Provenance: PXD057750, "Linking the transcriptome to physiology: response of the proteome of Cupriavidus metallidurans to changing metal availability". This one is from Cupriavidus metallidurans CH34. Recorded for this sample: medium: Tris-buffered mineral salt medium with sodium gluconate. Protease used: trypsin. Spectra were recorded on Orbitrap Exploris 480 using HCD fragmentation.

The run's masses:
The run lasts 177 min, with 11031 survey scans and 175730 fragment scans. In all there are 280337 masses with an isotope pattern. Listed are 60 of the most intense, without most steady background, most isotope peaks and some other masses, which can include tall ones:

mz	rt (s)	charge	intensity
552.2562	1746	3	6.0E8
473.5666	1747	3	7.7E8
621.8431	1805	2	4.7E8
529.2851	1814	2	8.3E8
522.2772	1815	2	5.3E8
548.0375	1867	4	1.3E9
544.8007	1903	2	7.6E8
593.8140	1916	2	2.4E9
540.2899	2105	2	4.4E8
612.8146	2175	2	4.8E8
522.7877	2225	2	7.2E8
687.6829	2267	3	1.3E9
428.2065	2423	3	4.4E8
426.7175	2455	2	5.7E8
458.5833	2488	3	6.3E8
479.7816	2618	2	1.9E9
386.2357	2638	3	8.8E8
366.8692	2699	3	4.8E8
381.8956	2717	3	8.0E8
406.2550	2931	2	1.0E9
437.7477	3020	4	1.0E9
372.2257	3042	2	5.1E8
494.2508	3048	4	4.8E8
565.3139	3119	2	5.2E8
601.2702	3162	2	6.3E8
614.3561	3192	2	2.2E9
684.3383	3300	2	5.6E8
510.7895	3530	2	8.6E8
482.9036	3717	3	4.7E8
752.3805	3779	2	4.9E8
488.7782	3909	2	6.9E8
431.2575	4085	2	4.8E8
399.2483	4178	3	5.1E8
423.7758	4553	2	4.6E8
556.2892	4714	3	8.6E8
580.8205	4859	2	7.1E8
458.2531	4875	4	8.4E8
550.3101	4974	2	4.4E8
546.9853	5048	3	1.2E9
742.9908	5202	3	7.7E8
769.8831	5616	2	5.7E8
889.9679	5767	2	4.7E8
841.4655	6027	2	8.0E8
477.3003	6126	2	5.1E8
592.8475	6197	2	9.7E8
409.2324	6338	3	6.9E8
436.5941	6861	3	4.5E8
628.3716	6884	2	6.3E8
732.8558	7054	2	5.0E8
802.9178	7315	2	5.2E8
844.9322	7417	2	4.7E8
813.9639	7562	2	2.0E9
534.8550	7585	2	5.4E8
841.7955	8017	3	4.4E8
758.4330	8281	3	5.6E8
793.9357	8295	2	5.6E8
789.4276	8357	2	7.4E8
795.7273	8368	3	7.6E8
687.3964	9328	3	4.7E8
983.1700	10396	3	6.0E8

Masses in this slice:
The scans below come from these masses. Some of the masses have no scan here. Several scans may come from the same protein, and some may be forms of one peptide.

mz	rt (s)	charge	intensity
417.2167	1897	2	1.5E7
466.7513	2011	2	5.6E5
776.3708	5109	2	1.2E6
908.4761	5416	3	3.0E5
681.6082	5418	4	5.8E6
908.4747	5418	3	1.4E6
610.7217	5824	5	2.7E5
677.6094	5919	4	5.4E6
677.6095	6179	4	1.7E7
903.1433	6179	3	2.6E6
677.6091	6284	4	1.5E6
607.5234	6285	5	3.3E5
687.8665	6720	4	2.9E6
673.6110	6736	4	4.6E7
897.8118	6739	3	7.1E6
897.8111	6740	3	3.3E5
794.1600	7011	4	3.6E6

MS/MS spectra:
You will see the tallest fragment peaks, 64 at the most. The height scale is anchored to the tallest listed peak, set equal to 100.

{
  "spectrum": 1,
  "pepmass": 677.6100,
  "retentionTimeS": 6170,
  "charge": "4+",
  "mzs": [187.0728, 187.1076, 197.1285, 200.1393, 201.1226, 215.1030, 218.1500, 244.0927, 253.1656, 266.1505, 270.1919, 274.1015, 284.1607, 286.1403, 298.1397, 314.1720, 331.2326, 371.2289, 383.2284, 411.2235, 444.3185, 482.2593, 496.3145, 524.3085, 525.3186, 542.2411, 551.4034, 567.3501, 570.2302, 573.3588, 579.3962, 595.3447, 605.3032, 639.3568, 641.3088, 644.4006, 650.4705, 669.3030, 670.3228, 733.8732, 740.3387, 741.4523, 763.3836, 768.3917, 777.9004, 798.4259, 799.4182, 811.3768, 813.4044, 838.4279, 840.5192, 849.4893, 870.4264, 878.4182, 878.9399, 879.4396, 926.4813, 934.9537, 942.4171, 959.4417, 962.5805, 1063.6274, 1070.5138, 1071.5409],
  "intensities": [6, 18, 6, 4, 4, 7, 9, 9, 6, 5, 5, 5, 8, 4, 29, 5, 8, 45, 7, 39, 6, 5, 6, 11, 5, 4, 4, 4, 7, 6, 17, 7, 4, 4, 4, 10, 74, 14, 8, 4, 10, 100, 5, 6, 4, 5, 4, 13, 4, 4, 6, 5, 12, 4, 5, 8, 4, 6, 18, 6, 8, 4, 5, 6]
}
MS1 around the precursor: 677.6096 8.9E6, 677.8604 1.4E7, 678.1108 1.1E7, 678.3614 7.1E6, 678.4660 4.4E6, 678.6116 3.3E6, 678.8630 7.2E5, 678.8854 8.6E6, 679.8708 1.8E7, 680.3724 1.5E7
Annotated peaks: 218.1500 [y2], 331.2326 [y3], 444.3185 [y4], 573.3588 [y5], 644.4006 [y6], 741.4523 [y7], 371.2289 [y7 2+], 840.5192 [y8], 215.1030 [b2], 286.1403 [b3], 570.2302 [b5], 669.3030 [b6], 740.3387 [b7], 811.3768 [b8], 942.4171 [b9], 1070.5138 [b10], 733.8732 [b14 2+], 870.4264 [b17 2+], 200.1393 [y2-H2O], 201.1226 [y2-NH3], 605.3032 [b6-CH4SO], 878.4182 [b9-CH4SO], 768.3917 [b15-H2O 2+], 187.1076 [a2], 542.2411 [a5], 641.3088 [a6], 187.0728 [internal-AD], 197.1285 [internal-PV], 244.0927 [internal-DQ], 266.1505 [internal-PVS-H2O], 274.1015 [internal-SAD], 284.1607 [internal-PVS], 298.1397 [internal-PAE], 314.1720 [internal-AEL], 411.2235 [internal-PAEL], 524.3085 [internal-PAELI], 595.3447 [internal-PAELIA]
Potential peptides: {"DVAM(ox)HVAAMKPVSLSADQVPAELIAK": "99%"}
Protein: Elongation factor Ts (tsf, Q1LNF7)

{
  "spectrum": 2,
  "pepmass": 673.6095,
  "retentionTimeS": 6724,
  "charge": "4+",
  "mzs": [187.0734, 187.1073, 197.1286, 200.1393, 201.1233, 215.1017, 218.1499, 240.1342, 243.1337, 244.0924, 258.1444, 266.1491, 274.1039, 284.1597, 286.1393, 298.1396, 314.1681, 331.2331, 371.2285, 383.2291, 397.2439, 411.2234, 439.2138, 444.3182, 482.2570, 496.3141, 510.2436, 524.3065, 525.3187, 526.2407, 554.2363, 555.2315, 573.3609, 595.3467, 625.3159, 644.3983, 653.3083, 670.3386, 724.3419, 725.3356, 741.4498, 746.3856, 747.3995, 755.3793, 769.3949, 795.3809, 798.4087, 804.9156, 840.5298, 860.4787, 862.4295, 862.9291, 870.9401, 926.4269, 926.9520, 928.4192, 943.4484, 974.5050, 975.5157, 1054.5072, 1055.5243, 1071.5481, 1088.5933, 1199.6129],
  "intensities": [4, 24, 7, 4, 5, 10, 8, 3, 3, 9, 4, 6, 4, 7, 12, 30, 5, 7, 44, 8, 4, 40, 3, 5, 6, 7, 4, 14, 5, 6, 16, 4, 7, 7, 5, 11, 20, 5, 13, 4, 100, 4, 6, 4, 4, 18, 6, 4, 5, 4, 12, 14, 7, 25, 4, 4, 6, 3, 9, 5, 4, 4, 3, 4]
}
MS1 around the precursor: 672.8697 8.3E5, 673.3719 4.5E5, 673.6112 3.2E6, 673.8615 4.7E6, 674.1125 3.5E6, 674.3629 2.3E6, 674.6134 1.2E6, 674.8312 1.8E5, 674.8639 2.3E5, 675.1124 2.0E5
Compared with scan 1, this peptide measures about 16.00 Da lighter. Recurring here: scan 1's b3, y2, y3, y4, y5, y6, y7 and y7 2+. Moved by the same mass: that scan's b5 to 554.2363, b6 to 653.3083, b7 to 724.3419, b8 to 795.3809, b9 to 926.4269.
Annotated peaks: 218.1499 [y2], 331.2331 [y3], 444.3182 [y4], 573.3609 [y5], 644.3983 [y6], 741.4498 [y7], 371.2285 [y7 2+], 215.1017 [b2], 286.1393 [b3], 554.2363 [b5], 653.3083 [b6], 724.3419 [b7], 795.3809 [b8], 926.4269 [b9], 1054.5072 [b10], 769.3949 [b15 2+], 804.9156 [b16 2+], 862.4295 [b17 2+], 200.1393 [y2-H2O], 201.1233 [y2-NH3], 187.1073 [a2], 258.1444 [a3], 526.2407 [a5], 625.3159 [a6], 197.1286 [internal-PV], 243.1337 [internal-EL], 244.0924 [internal-DQ], 266.1491 [internal-PVS-H2O], 274.1039 [internal-SAD], 284.1597 [internal-PVS], 298.1396 [internal-PAE], 314.1681 [internal-AEL], 397.2439 [internal-PVSL], 411.2234 [internal-PAEL], 439.2138 [internal-VAMH], 524.3065 [internal-PAELI], 595.3467 [internal-PAELIA], 862.9291 [b17 2+ M+1]
Potential peptides: {"DVAMHVAAMKPVSLSADQVPAELIAK": "99%"}
Protein: Elongation factor Ts (tsf, Q1LNF7)

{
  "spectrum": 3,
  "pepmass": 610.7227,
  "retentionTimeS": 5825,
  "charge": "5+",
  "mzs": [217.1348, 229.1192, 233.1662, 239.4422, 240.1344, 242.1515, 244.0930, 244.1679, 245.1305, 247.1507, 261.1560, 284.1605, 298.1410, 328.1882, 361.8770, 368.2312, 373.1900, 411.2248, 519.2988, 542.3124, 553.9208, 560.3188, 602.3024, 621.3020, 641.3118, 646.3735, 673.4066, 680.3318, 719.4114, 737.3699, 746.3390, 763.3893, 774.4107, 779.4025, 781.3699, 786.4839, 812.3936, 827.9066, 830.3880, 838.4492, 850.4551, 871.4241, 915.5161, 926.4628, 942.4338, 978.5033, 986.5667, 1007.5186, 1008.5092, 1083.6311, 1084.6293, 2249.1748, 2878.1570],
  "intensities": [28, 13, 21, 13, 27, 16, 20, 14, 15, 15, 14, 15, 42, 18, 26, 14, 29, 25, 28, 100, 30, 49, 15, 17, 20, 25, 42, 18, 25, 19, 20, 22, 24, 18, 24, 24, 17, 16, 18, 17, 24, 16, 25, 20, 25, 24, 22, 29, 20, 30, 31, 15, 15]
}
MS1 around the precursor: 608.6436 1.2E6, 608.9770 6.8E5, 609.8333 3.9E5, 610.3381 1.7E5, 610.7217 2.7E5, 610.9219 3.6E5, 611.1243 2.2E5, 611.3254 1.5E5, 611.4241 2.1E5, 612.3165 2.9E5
Annotated peaks: 560.3188 [y4], 673.4066 [y5], 786.4839 [y6], 915.5161 [y7], 986.5667 [y8], 1083.6311 [y9], 542.3124 [y9 2+], 361.8770 [y9 3+], 942.4338 [b9], 242.1515 [internal-VAA], 284.1605 [internal-PVS], 298.1410 [internal-PAE], 373.1900 [internal-M(ox)KP], 411.2248 [internal-PAEL], 1084.6293 [y9 M+1]
Potential peptides: {"DVAMHVAAM(ox)KPVSLSADQVPAELIAK(cam)ER": "20%", "DVAM(ox)HVAAMKPVSLSADQVPAELIAK(cam)ER": "15%"}
Protein: Elongation factor Ts (tsf, Q1LNF7), if the peptide is right

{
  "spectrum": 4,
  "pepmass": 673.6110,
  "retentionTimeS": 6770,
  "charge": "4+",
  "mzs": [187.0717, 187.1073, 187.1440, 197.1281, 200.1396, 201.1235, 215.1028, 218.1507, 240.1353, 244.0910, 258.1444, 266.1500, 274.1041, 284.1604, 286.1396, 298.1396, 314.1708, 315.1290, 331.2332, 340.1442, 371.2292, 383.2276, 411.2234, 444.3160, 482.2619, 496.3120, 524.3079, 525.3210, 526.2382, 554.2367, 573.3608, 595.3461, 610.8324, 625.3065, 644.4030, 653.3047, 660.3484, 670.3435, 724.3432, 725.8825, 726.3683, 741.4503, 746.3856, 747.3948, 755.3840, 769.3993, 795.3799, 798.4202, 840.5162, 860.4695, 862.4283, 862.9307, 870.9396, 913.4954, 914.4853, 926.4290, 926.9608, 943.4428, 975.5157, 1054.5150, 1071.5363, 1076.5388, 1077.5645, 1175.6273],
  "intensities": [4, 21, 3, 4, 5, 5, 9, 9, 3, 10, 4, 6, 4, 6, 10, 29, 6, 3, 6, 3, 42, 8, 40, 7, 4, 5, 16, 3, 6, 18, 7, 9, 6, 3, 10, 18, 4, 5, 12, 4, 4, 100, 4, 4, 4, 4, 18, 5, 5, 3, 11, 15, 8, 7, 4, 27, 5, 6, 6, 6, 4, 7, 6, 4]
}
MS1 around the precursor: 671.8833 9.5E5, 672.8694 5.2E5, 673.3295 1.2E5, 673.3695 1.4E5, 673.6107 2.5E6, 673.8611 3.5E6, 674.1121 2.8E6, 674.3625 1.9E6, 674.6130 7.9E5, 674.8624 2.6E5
The same precursor as scan 2. Shared peaks include scan 2's b17 2+, y2, y3, y4, y5, y6, y7 and y7 2+.
Annotated peaks: 218.1507 [y2], 331.2332 [y3], 444.3160 [y4], 573.3608 [y5], 644.4030 [y6], 741.4503 [y7], 371.2292 [y7 2+], 840.5162 [y8], 215.1028 [b2], 286.1396 [b3], 554.2367 [b5], 653.3047 [b6], 724.3432 [b7], 795.3799 [b8], 926.4290 [b9], 1054.5150 [b10], 725.8825 [b14 2+], 769.3993 [b15 2+], 862.4283 [b17 2+], 200.1396 [y2-H2O], 201.1235 [y2-NH3], 187.1073 [a2], 258.1444 [a3], 187.0717 [internal-AD], 197.1281 [internal-PV], 244.0910 [internal-DQ], 266.1500 [internal-PVS-H2O], 274.1041 [internal-SAD], 284.1604 [internal-PVS], 298.1396 [internal-PAE], 314.1708 [internal-AEL], 315.1290 [internal-ADQ], 340.1442 [internal-AMH], 411.2234 [internal-PAEL], 524.3079 [internal-PAELI], 595.3461 [internal-PAELIA], 862.9307 [b17 2+ M+1]
Potential peptides: {"DVAMHVAAMKPVSLSADQVPAELIAK": "99%"}
Protein: Elongation factor Ts (tsf, Q1LNF7)

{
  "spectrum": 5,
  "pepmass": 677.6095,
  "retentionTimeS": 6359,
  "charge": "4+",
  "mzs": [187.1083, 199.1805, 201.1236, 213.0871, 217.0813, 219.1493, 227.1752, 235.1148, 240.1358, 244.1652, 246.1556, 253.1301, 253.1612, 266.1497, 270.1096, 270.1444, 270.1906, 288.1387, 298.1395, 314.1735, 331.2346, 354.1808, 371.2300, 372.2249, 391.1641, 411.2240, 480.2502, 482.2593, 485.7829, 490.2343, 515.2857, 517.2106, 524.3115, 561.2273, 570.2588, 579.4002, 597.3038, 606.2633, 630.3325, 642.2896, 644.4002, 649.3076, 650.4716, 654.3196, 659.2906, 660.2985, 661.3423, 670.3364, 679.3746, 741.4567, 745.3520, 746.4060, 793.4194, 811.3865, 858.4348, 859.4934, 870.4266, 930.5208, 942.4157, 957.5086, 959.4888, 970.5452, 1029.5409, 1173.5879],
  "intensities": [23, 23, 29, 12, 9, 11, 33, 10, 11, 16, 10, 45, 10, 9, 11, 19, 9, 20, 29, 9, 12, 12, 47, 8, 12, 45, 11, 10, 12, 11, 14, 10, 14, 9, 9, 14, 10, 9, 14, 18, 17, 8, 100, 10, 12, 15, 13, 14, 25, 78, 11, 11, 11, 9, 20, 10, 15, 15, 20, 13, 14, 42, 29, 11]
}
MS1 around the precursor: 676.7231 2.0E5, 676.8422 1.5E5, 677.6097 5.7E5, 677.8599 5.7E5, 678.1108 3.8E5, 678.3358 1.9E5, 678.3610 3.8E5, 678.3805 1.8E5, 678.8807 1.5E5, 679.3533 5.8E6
The same precursor as scan 1, but 3 min later. Recurring here: that scan's b8, b9, b17 2+, y3, y6, y7 and y7 2+.
Annotated peaks: 331.2346 [y3], 644.4002 [y6], 741.4567 [y7], 371.2300 [y7 2+], 811.3865 [b8], 942.4157 [b9], 870.4266 [b17 2+], 201.1236 [y2-NH3], 187.1083 [a2], 298.1395 [internal-PAE], 314.1735 [internal-AEL], 411.2240 [internal-PAEL], 524.3115 [internal-PAELI]
Potential peptides: {"DVAM(ox)HVAAMKPVSLSADQVPAELIAK": "50%", "DVAMHVAAM(ox)KPVSLSADQVPAELIAK": "10%"}
Protein: Elongation factor Ts (tsf, Q1LNF7), if the peptide is right

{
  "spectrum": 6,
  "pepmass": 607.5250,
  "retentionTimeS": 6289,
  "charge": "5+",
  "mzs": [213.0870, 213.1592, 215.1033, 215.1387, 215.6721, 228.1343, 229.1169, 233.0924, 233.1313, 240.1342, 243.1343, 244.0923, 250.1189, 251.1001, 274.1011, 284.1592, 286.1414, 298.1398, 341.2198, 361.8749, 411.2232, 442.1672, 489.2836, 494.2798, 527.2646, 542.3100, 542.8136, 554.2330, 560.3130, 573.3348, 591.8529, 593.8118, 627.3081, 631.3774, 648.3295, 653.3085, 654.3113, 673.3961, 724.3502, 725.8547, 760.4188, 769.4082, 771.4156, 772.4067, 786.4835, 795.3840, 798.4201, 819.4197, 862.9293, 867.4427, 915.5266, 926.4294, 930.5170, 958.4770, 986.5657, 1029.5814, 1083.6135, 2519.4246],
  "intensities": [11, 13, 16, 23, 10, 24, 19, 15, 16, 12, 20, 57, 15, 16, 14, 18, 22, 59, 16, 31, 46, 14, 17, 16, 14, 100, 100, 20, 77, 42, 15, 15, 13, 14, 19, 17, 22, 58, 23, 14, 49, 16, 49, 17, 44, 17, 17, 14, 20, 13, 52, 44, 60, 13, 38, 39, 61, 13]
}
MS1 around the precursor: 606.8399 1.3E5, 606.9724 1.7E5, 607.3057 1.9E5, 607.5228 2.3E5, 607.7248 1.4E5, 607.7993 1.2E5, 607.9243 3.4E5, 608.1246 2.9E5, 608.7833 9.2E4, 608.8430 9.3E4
Against scan 4, the neutral mass is about 342.17 Da heavier. Recurring here: scan 4's b2, b3, b5, b6, b7, b8, b9 and b15 2+. Shifted by that mass: scan 4's y2 to 560.3130 (y4 here), y3 to 673.3961 (y5 here), y4 to 786.4835 (y6 here), y5 to 915.5266 (y7 here), y6 to 986.5657 (y8 here).
Annotated peaks: 489.2836 [y3], 560.3130 [y4], 673.3961 [y5], 786.4835 [y6], 915.5266 [y7], 986.5657 [y8], 1083.6135 [y9], 542.3100 [y9 2+], 361.8749 [y9 3+], 591.8529 [y10 2+], 215.1033 [b2], 286.1414 [b3], 554.2330 [b5], 653.3085 [b6], 724.3502 [b7], 795.3840 [b8], 926.4294 [b9], 769.4082 [b15 2+], 215.1387 [internal-EL-CO], 228.1343 [internal-QV], 243.1343 [internal-EL], 244.0923 [internal-DQ], 284.1592 [internal-PVS], 298.1398 [internal-PAE], 411.2232 [internal-PAEL], 542.8136 [y9 2+ M+1]
Potential peptides: {"DVAMHVAAMKPVSLSADQVPAELIAK(cam)ER": "70%"}
Protein: Elongation factor Ts (tsf, Q1LNF7), if the peptide is right

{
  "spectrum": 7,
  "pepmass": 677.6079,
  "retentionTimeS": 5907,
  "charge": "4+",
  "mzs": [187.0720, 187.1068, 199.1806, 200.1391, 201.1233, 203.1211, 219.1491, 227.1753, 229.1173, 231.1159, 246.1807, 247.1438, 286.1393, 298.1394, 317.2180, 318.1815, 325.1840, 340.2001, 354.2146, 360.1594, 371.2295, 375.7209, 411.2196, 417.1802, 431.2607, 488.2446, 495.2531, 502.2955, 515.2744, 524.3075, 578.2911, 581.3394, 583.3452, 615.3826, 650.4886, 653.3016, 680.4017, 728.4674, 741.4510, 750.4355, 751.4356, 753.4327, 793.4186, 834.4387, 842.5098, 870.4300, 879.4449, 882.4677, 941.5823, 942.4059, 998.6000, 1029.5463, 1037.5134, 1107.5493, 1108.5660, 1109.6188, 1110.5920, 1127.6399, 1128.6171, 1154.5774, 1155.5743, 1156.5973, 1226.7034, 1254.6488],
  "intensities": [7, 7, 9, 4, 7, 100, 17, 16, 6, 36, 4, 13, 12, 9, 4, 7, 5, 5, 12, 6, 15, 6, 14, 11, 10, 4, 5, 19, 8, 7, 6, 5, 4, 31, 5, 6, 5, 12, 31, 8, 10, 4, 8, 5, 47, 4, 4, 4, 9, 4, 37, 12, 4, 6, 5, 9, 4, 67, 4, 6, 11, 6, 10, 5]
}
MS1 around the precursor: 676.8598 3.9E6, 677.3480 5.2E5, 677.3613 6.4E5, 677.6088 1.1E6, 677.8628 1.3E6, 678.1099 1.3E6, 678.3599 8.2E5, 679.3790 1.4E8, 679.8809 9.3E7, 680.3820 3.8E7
The same precursor as scan 1, but 4 min earlier. A modification may sit on another residue here, which would move the fragments between the two sites. The peaks in common include that scan's b3, b9, b17 2+, y7 and y7 2+.
Annotated peaks: 741.4510 [y7], 371.2295 [y7 2+], 286.1393 [b3], 417.1802 [b4], 653.3016 [b6], 942.4059 [b9], 870.4300 [b17 2+], 200.1391 [y2-H2O], 201.1233 [y2-NH3], 187.1068 [a2]
Potential peptides: {"DVAMHVAAM(ox)KPVSLSADQVPAELIAK": "55%"}
Protein: Elongation factor Ts (tsf, Q1LNF7), if the peptide is right

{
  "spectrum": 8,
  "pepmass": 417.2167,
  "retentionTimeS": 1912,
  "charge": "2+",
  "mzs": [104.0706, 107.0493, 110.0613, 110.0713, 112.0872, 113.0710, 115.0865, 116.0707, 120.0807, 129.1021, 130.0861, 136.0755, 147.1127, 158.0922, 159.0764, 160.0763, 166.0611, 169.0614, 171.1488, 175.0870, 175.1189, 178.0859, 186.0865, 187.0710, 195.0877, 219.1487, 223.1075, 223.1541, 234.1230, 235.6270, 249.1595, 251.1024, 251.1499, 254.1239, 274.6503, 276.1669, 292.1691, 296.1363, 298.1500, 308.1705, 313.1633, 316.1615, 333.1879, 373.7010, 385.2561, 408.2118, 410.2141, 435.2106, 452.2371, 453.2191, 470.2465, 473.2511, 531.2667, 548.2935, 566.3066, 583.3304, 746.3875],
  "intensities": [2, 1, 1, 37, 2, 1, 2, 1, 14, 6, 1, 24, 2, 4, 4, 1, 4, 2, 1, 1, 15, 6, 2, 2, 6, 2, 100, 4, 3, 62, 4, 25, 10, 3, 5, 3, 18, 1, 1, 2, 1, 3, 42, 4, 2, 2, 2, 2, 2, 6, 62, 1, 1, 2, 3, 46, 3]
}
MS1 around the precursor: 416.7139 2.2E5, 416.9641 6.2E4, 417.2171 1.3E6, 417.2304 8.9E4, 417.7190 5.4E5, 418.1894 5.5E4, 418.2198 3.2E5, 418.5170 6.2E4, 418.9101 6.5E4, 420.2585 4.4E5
Annotated peaks: 175.1189 [y1], 276.1669 [y2], 333.1879 [y3], 470.2465 [y4], 235.6270 [y4 2+], 583.3304 [y5], 292.1691 [y5 2+], 746.3875 [y6], 373.7010 [y6 2+], 251.1024 [b2], 158.0922 [y1-NH3], 316.1615 [y3-NH3], 452.2371 [y4-H2O], 453.2191 [y4-NH3], 566.3066 [y5-NH3], 223.1075 [a2], 408.2118 [prec-H2O 2+], 159.0764 [internal-GT], 195.0877 [internal-HG], 223.1541 [internal-LH-CO], 251.1499 [internal-LH], 296.1363 [internal-HGT], 308.1705 [internal-LHG], 110.0713 [immonium H], 112.0872 [immonium R-NH3], 136.0755 [immonium Y]
Potential peptides: {"SYLHGTR": "99%"}
Protein: Elongation factor Ts (tsf, Q1LNF7)

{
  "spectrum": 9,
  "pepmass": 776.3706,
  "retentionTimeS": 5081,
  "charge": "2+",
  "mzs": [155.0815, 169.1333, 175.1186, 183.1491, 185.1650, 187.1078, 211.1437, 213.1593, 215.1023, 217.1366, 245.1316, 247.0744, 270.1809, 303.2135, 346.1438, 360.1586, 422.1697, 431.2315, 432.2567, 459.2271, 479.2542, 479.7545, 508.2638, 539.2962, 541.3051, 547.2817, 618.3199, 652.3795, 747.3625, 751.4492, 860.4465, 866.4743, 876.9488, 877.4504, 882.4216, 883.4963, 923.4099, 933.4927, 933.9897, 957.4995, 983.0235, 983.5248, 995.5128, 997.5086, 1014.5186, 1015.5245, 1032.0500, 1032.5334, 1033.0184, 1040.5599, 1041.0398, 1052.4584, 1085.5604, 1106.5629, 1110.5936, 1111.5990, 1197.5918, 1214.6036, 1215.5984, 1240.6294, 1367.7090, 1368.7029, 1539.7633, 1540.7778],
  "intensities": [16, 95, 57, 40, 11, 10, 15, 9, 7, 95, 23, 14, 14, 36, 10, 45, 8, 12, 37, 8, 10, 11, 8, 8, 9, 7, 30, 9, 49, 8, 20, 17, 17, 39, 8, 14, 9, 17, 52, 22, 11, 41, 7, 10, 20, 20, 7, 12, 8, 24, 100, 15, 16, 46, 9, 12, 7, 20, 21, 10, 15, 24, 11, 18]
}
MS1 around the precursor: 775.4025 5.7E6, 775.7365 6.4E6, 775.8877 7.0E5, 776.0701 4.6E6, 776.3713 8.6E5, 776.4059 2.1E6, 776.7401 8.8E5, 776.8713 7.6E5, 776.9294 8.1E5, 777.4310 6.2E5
Annotated peaks: 923.4099 [y9], 1052.4584 [y10], 270.1809 [b3]
Potential peptides: {"IGVMVEFDGDEAAAK": "60%"}
Protein: Elongation factor Ts (tsf, Q1LNF7), if the peptide is right

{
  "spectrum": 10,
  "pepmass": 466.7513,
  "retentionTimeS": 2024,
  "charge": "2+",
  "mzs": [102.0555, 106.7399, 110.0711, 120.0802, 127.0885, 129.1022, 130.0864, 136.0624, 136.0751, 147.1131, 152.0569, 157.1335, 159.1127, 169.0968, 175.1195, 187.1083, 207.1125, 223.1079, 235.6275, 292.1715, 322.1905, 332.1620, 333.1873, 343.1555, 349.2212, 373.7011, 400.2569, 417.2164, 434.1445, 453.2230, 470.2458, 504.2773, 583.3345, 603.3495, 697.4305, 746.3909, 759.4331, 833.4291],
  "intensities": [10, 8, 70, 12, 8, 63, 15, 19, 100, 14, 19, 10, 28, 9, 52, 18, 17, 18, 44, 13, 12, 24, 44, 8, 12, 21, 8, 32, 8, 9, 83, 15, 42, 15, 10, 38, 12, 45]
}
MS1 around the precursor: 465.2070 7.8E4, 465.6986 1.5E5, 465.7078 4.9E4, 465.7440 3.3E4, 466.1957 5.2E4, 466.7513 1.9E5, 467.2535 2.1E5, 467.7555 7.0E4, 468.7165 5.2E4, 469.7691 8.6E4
Against scan 8, the neutral mass is about 99.07 Da heavier. Recurring here: that scan's y1, y3, y4, y4 2+, y5, y5 2+, y6 and y6 2+.
Annotated peaks: 175.1195 [y1], 333.1873 [y3], 470.2458 [y4], 235.6275 [y4 2+], 583.3345 [y5], 292.1715 [y5 2+], 746.3909 [y6], 373.7011 [y6 2+], 833.4291 [y7], 417.2164 [y7 2+], 187.1083 [b2], 453.2230 [y4-NH3], 169.0968 [b2-H2O], 332.1620 [b3-H2O], 159.1127 [a2], 110.0711 [immonium H], 136.0751 [immonium Y]
Potential peptides: {"VSYLHGTR": "99%"}
Protein: Elongation factor Ts (tsf, Q1LNF7)

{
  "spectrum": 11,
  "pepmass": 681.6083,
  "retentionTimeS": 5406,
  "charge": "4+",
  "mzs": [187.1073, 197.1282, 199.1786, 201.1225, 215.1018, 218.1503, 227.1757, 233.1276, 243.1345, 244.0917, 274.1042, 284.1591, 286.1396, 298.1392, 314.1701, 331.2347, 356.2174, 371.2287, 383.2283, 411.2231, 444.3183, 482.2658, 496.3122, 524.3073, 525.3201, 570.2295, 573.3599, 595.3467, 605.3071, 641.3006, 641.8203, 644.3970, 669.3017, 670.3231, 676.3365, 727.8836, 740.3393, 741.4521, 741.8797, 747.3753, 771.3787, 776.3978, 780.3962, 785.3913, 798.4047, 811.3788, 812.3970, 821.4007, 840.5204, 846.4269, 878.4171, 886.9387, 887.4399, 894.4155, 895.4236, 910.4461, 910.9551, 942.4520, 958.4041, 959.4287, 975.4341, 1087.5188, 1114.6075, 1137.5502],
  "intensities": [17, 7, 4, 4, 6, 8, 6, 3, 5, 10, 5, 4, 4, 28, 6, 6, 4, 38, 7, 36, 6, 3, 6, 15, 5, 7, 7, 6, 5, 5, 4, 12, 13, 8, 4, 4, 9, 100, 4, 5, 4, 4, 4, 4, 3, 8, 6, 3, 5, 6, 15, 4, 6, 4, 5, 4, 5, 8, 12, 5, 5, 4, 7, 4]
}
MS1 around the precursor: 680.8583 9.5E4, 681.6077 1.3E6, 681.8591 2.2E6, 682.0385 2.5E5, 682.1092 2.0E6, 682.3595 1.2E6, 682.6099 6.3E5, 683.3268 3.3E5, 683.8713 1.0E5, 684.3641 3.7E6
Relative to scan 1, the neutral mass is about 15.99 Da heavier. Shared peaks include scan 1's y2, y3, y4, y5, y6, y7, y7 2+ and y8. Moved by the same mass, divided by the ion's charge: that scan's b9 to 958.4041, b14 2+ to 741.8797, b17 2+ to 878.4171.
Annotated peaks: 218.1503 [y2], 331.2347 [y3], 444.3183 [y4], 573.3599 [y5], 644.3970 [y6], 741.4521 [y7], 371.2287 [y7 2+], 840.5204 [y8], 215.1018 [b2], 286.1396 [b3], 570.2295 [b5], 669.3017 [b6], 740.3393 [b7], 811.3788 [b8], 958.4041 [b9], 641.8203 [b12 2+], 741.8797 [b14 2+], 785.3913 [b15 2+], 878.4171 [b17 2+], 942.4520 [b18 2+], 798.4047 [b23 3+], 201.1225 [y2-NH3], 605.3071 [b6-CH4SO], 747.3753 [b8-CH4SO], 894.4155 [b9-CH4SO], 676.3365 [b13-H2O 2+], 776.3978 [b15-H2O 2+], 812.3970 [b16-NH3 2+], 187.1073 [a2], 197.1282 [internal-PV], 199.1786 [internal-LI-CO], 227.1757 [internal-LI], 243.1345 [internal-EL], 244.0917 [internal-DQ], 274.1042 [internal-SAD], 284.1591 [internal-PVS], 298.1392 [internal-PAE], 314.1701 [internal-AEL], 356.2174 [internal-ELI], 411.2231 [internal-PAEL], 524.3073 [internal-PAELI], 595.3467 [internal-PAELIA]
Potential peptides: {"DVAM(ox)HVAAM(ox)KPVSLSADQVPAELIAK": "99%"}
Protein: Elongation factor Ts (tsf, Q1LNF7)

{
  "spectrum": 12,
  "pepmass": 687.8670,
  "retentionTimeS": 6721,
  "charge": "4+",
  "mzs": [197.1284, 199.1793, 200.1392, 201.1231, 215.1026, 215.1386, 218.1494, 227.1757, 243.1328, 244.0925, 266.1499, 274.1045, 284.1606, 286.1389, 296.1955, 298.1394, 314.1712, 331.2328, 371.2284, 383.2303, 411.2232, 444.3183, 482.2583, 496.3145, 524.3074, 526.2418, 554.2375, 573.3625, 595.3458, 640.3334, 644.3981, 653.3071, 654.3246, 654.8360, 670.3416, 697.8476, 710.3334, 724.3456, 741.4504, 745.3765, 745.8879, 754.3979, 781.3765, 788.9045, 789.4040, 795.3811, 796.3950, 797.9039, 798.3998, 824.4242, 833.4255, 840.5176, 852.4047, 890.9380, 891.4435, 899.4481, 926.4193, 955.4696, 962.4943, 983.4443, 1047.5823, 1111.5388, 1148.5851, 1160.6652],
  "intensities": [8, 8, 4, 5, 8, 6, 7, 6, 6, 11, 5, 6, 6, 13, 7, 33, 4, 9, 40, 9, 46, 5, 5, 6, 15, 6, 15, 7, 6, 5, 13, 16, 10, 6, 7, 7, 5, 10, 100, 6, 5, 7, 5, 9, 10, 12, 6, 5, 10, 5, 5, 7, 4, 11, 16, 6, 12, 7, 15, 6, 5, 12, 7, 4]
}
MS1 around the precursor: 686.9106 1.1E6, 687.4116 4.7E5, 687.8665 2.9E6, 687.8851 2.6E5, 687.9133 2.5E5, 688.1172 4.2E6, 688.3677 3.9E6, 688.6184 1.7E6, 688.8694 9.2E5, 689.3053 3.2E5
Against scan 4, this peptide measures about 57.02 Da heavier. Recurring here: that scan's y2, y3, y4, y5, y6, y7, y7 2+ and y8. Moved by the same mass, divided by the ion's charge: that scan's b10 to 1111.5388, b14 2+ to 754.3979, b15 2+ to 797.9039, b17 2+ to 890.9380.
Annotated peaks: 218.1494 [y2], 331.2328 [y3], 444.3183 [y4], 573.3625 [y5], 644.3981 [y6], 741.4504 [y7], 371.2284 [y7 2+], 840.5176 [y8], 215.1026 [b2], 286.1389 [b3], 554.2375 [b5], 653.3071 [b6], 724.3456 [b7], 795.3811 [b8], 926.4193 [b9], 1111.5388 [b10], 697.8476 [b13 2+], 754.3979 [b14 2+], 797.9039 [b15 2+], 833.4255 [b16 2+], 890.9380 [b17 2+], 200.1392 [y2-H2O], 201.1231 [y2-NH3], 788.9045 [b15-H2O 2+], 824.4242 [b16-H2O 2+], 526.2418 [a5], 197.1284 [internal-PV], 199.1793 [internal-LI-CO], 215.1386 [internal-EL-CO], 227.1757 [internal-LI], 243.1328 [internal-EL], 244.0925 [internal-DQ], 266.1499 [internal-PVS-H2O], 274.1045 [internal-SAD], 284.1606 [internal-PVS], 298.1394 [internal-PAE], 314.1712 [internal-AEL], 411.2232 [internal-PAEL], 524.3074 [internal-PAELI], 595.3458 [internal-PAELIA], 789.4040 [b15-H2O 2+ M+1], 891.4435 [b17 2+ M+1]
Potential peptides: {"DVAMHVAAMK(cam)PVSLSADQVPAELIAK": "70%"}
Protein: Elongation factor Ts (tsf, Q1LNF7), if the peptide is right

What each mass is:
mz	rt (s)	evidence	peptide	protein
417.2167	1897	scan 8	SYLHGTR	tsf
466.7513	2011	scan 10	VSYLHGTR	tsf
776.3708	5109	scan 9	IGVMVEFDGDEAAAK (uncertain)	tsf, if the peptide is right
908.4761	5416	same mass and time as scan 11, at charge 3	DVAM(ox)HVAAM(ox)KPVSLSADQVPAELIAK	tsf
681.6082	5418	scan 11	DVAM(ox)HVAAM(ox)KPVSLSADQVPAELIAK	tsf
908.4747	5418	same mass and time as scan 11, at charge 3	DVAM(ox)HVAAM(ox)KPVSLSADQVPAELIAK	tsf
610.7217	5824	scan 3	DVAMHVAAM(ox)KPVSLSADQVPAELIAK(cam)ER (only a guess)	tsf, if the peptide is right
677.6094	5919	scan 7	DVAMHVAAM(ox)KPVSLSADQVPAELIAK (uncertain)	tsf, if the peptide is right
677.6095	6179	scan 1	DVAM(ox)HVAAMKPVSLSADQVPAELIAK	tsf
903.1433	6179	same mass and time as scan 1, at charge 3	DVAM(ox)HVAAMKPVSLSADQVPAELIAK	tsf
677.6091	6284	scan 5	DVAM(ox)HVAAMKPVSLSADQVPAELIAK (uncertain)	tsf, if the peptide is right
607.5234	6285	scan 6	DVAMHVAAMKPVSLSADQVPAELIAK(cam)ER (uncertain)	tsf, if the peptide is right
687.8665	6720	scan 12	DVAMHVAAMK(cam)PVSLSADQVPAELIAK (uncertain)	tsf, if the peptide is right
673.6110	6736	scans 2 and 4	DVAMHVAAMKPVSLSADQVPAELIAK	tsf
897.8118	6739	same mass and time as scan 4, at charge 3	DVAMHVAAMKPVSLSADQVPAELIAK	tsf
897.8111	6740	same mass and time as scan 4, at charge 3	DVAMHVAAMKPVSLSADQVPAELIAK	tsf
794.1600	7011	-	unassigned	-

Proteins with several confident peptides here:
- Scans 1, 2, 4, 8, 10 and 11: 3 peptides of Elongation factor Ts (tsf, Q1LNF7). These scans cover residues 151-158 and 174-199 of its 292 residues. Scans 3, 5, 6, 7, 9 and 12 may belong here too.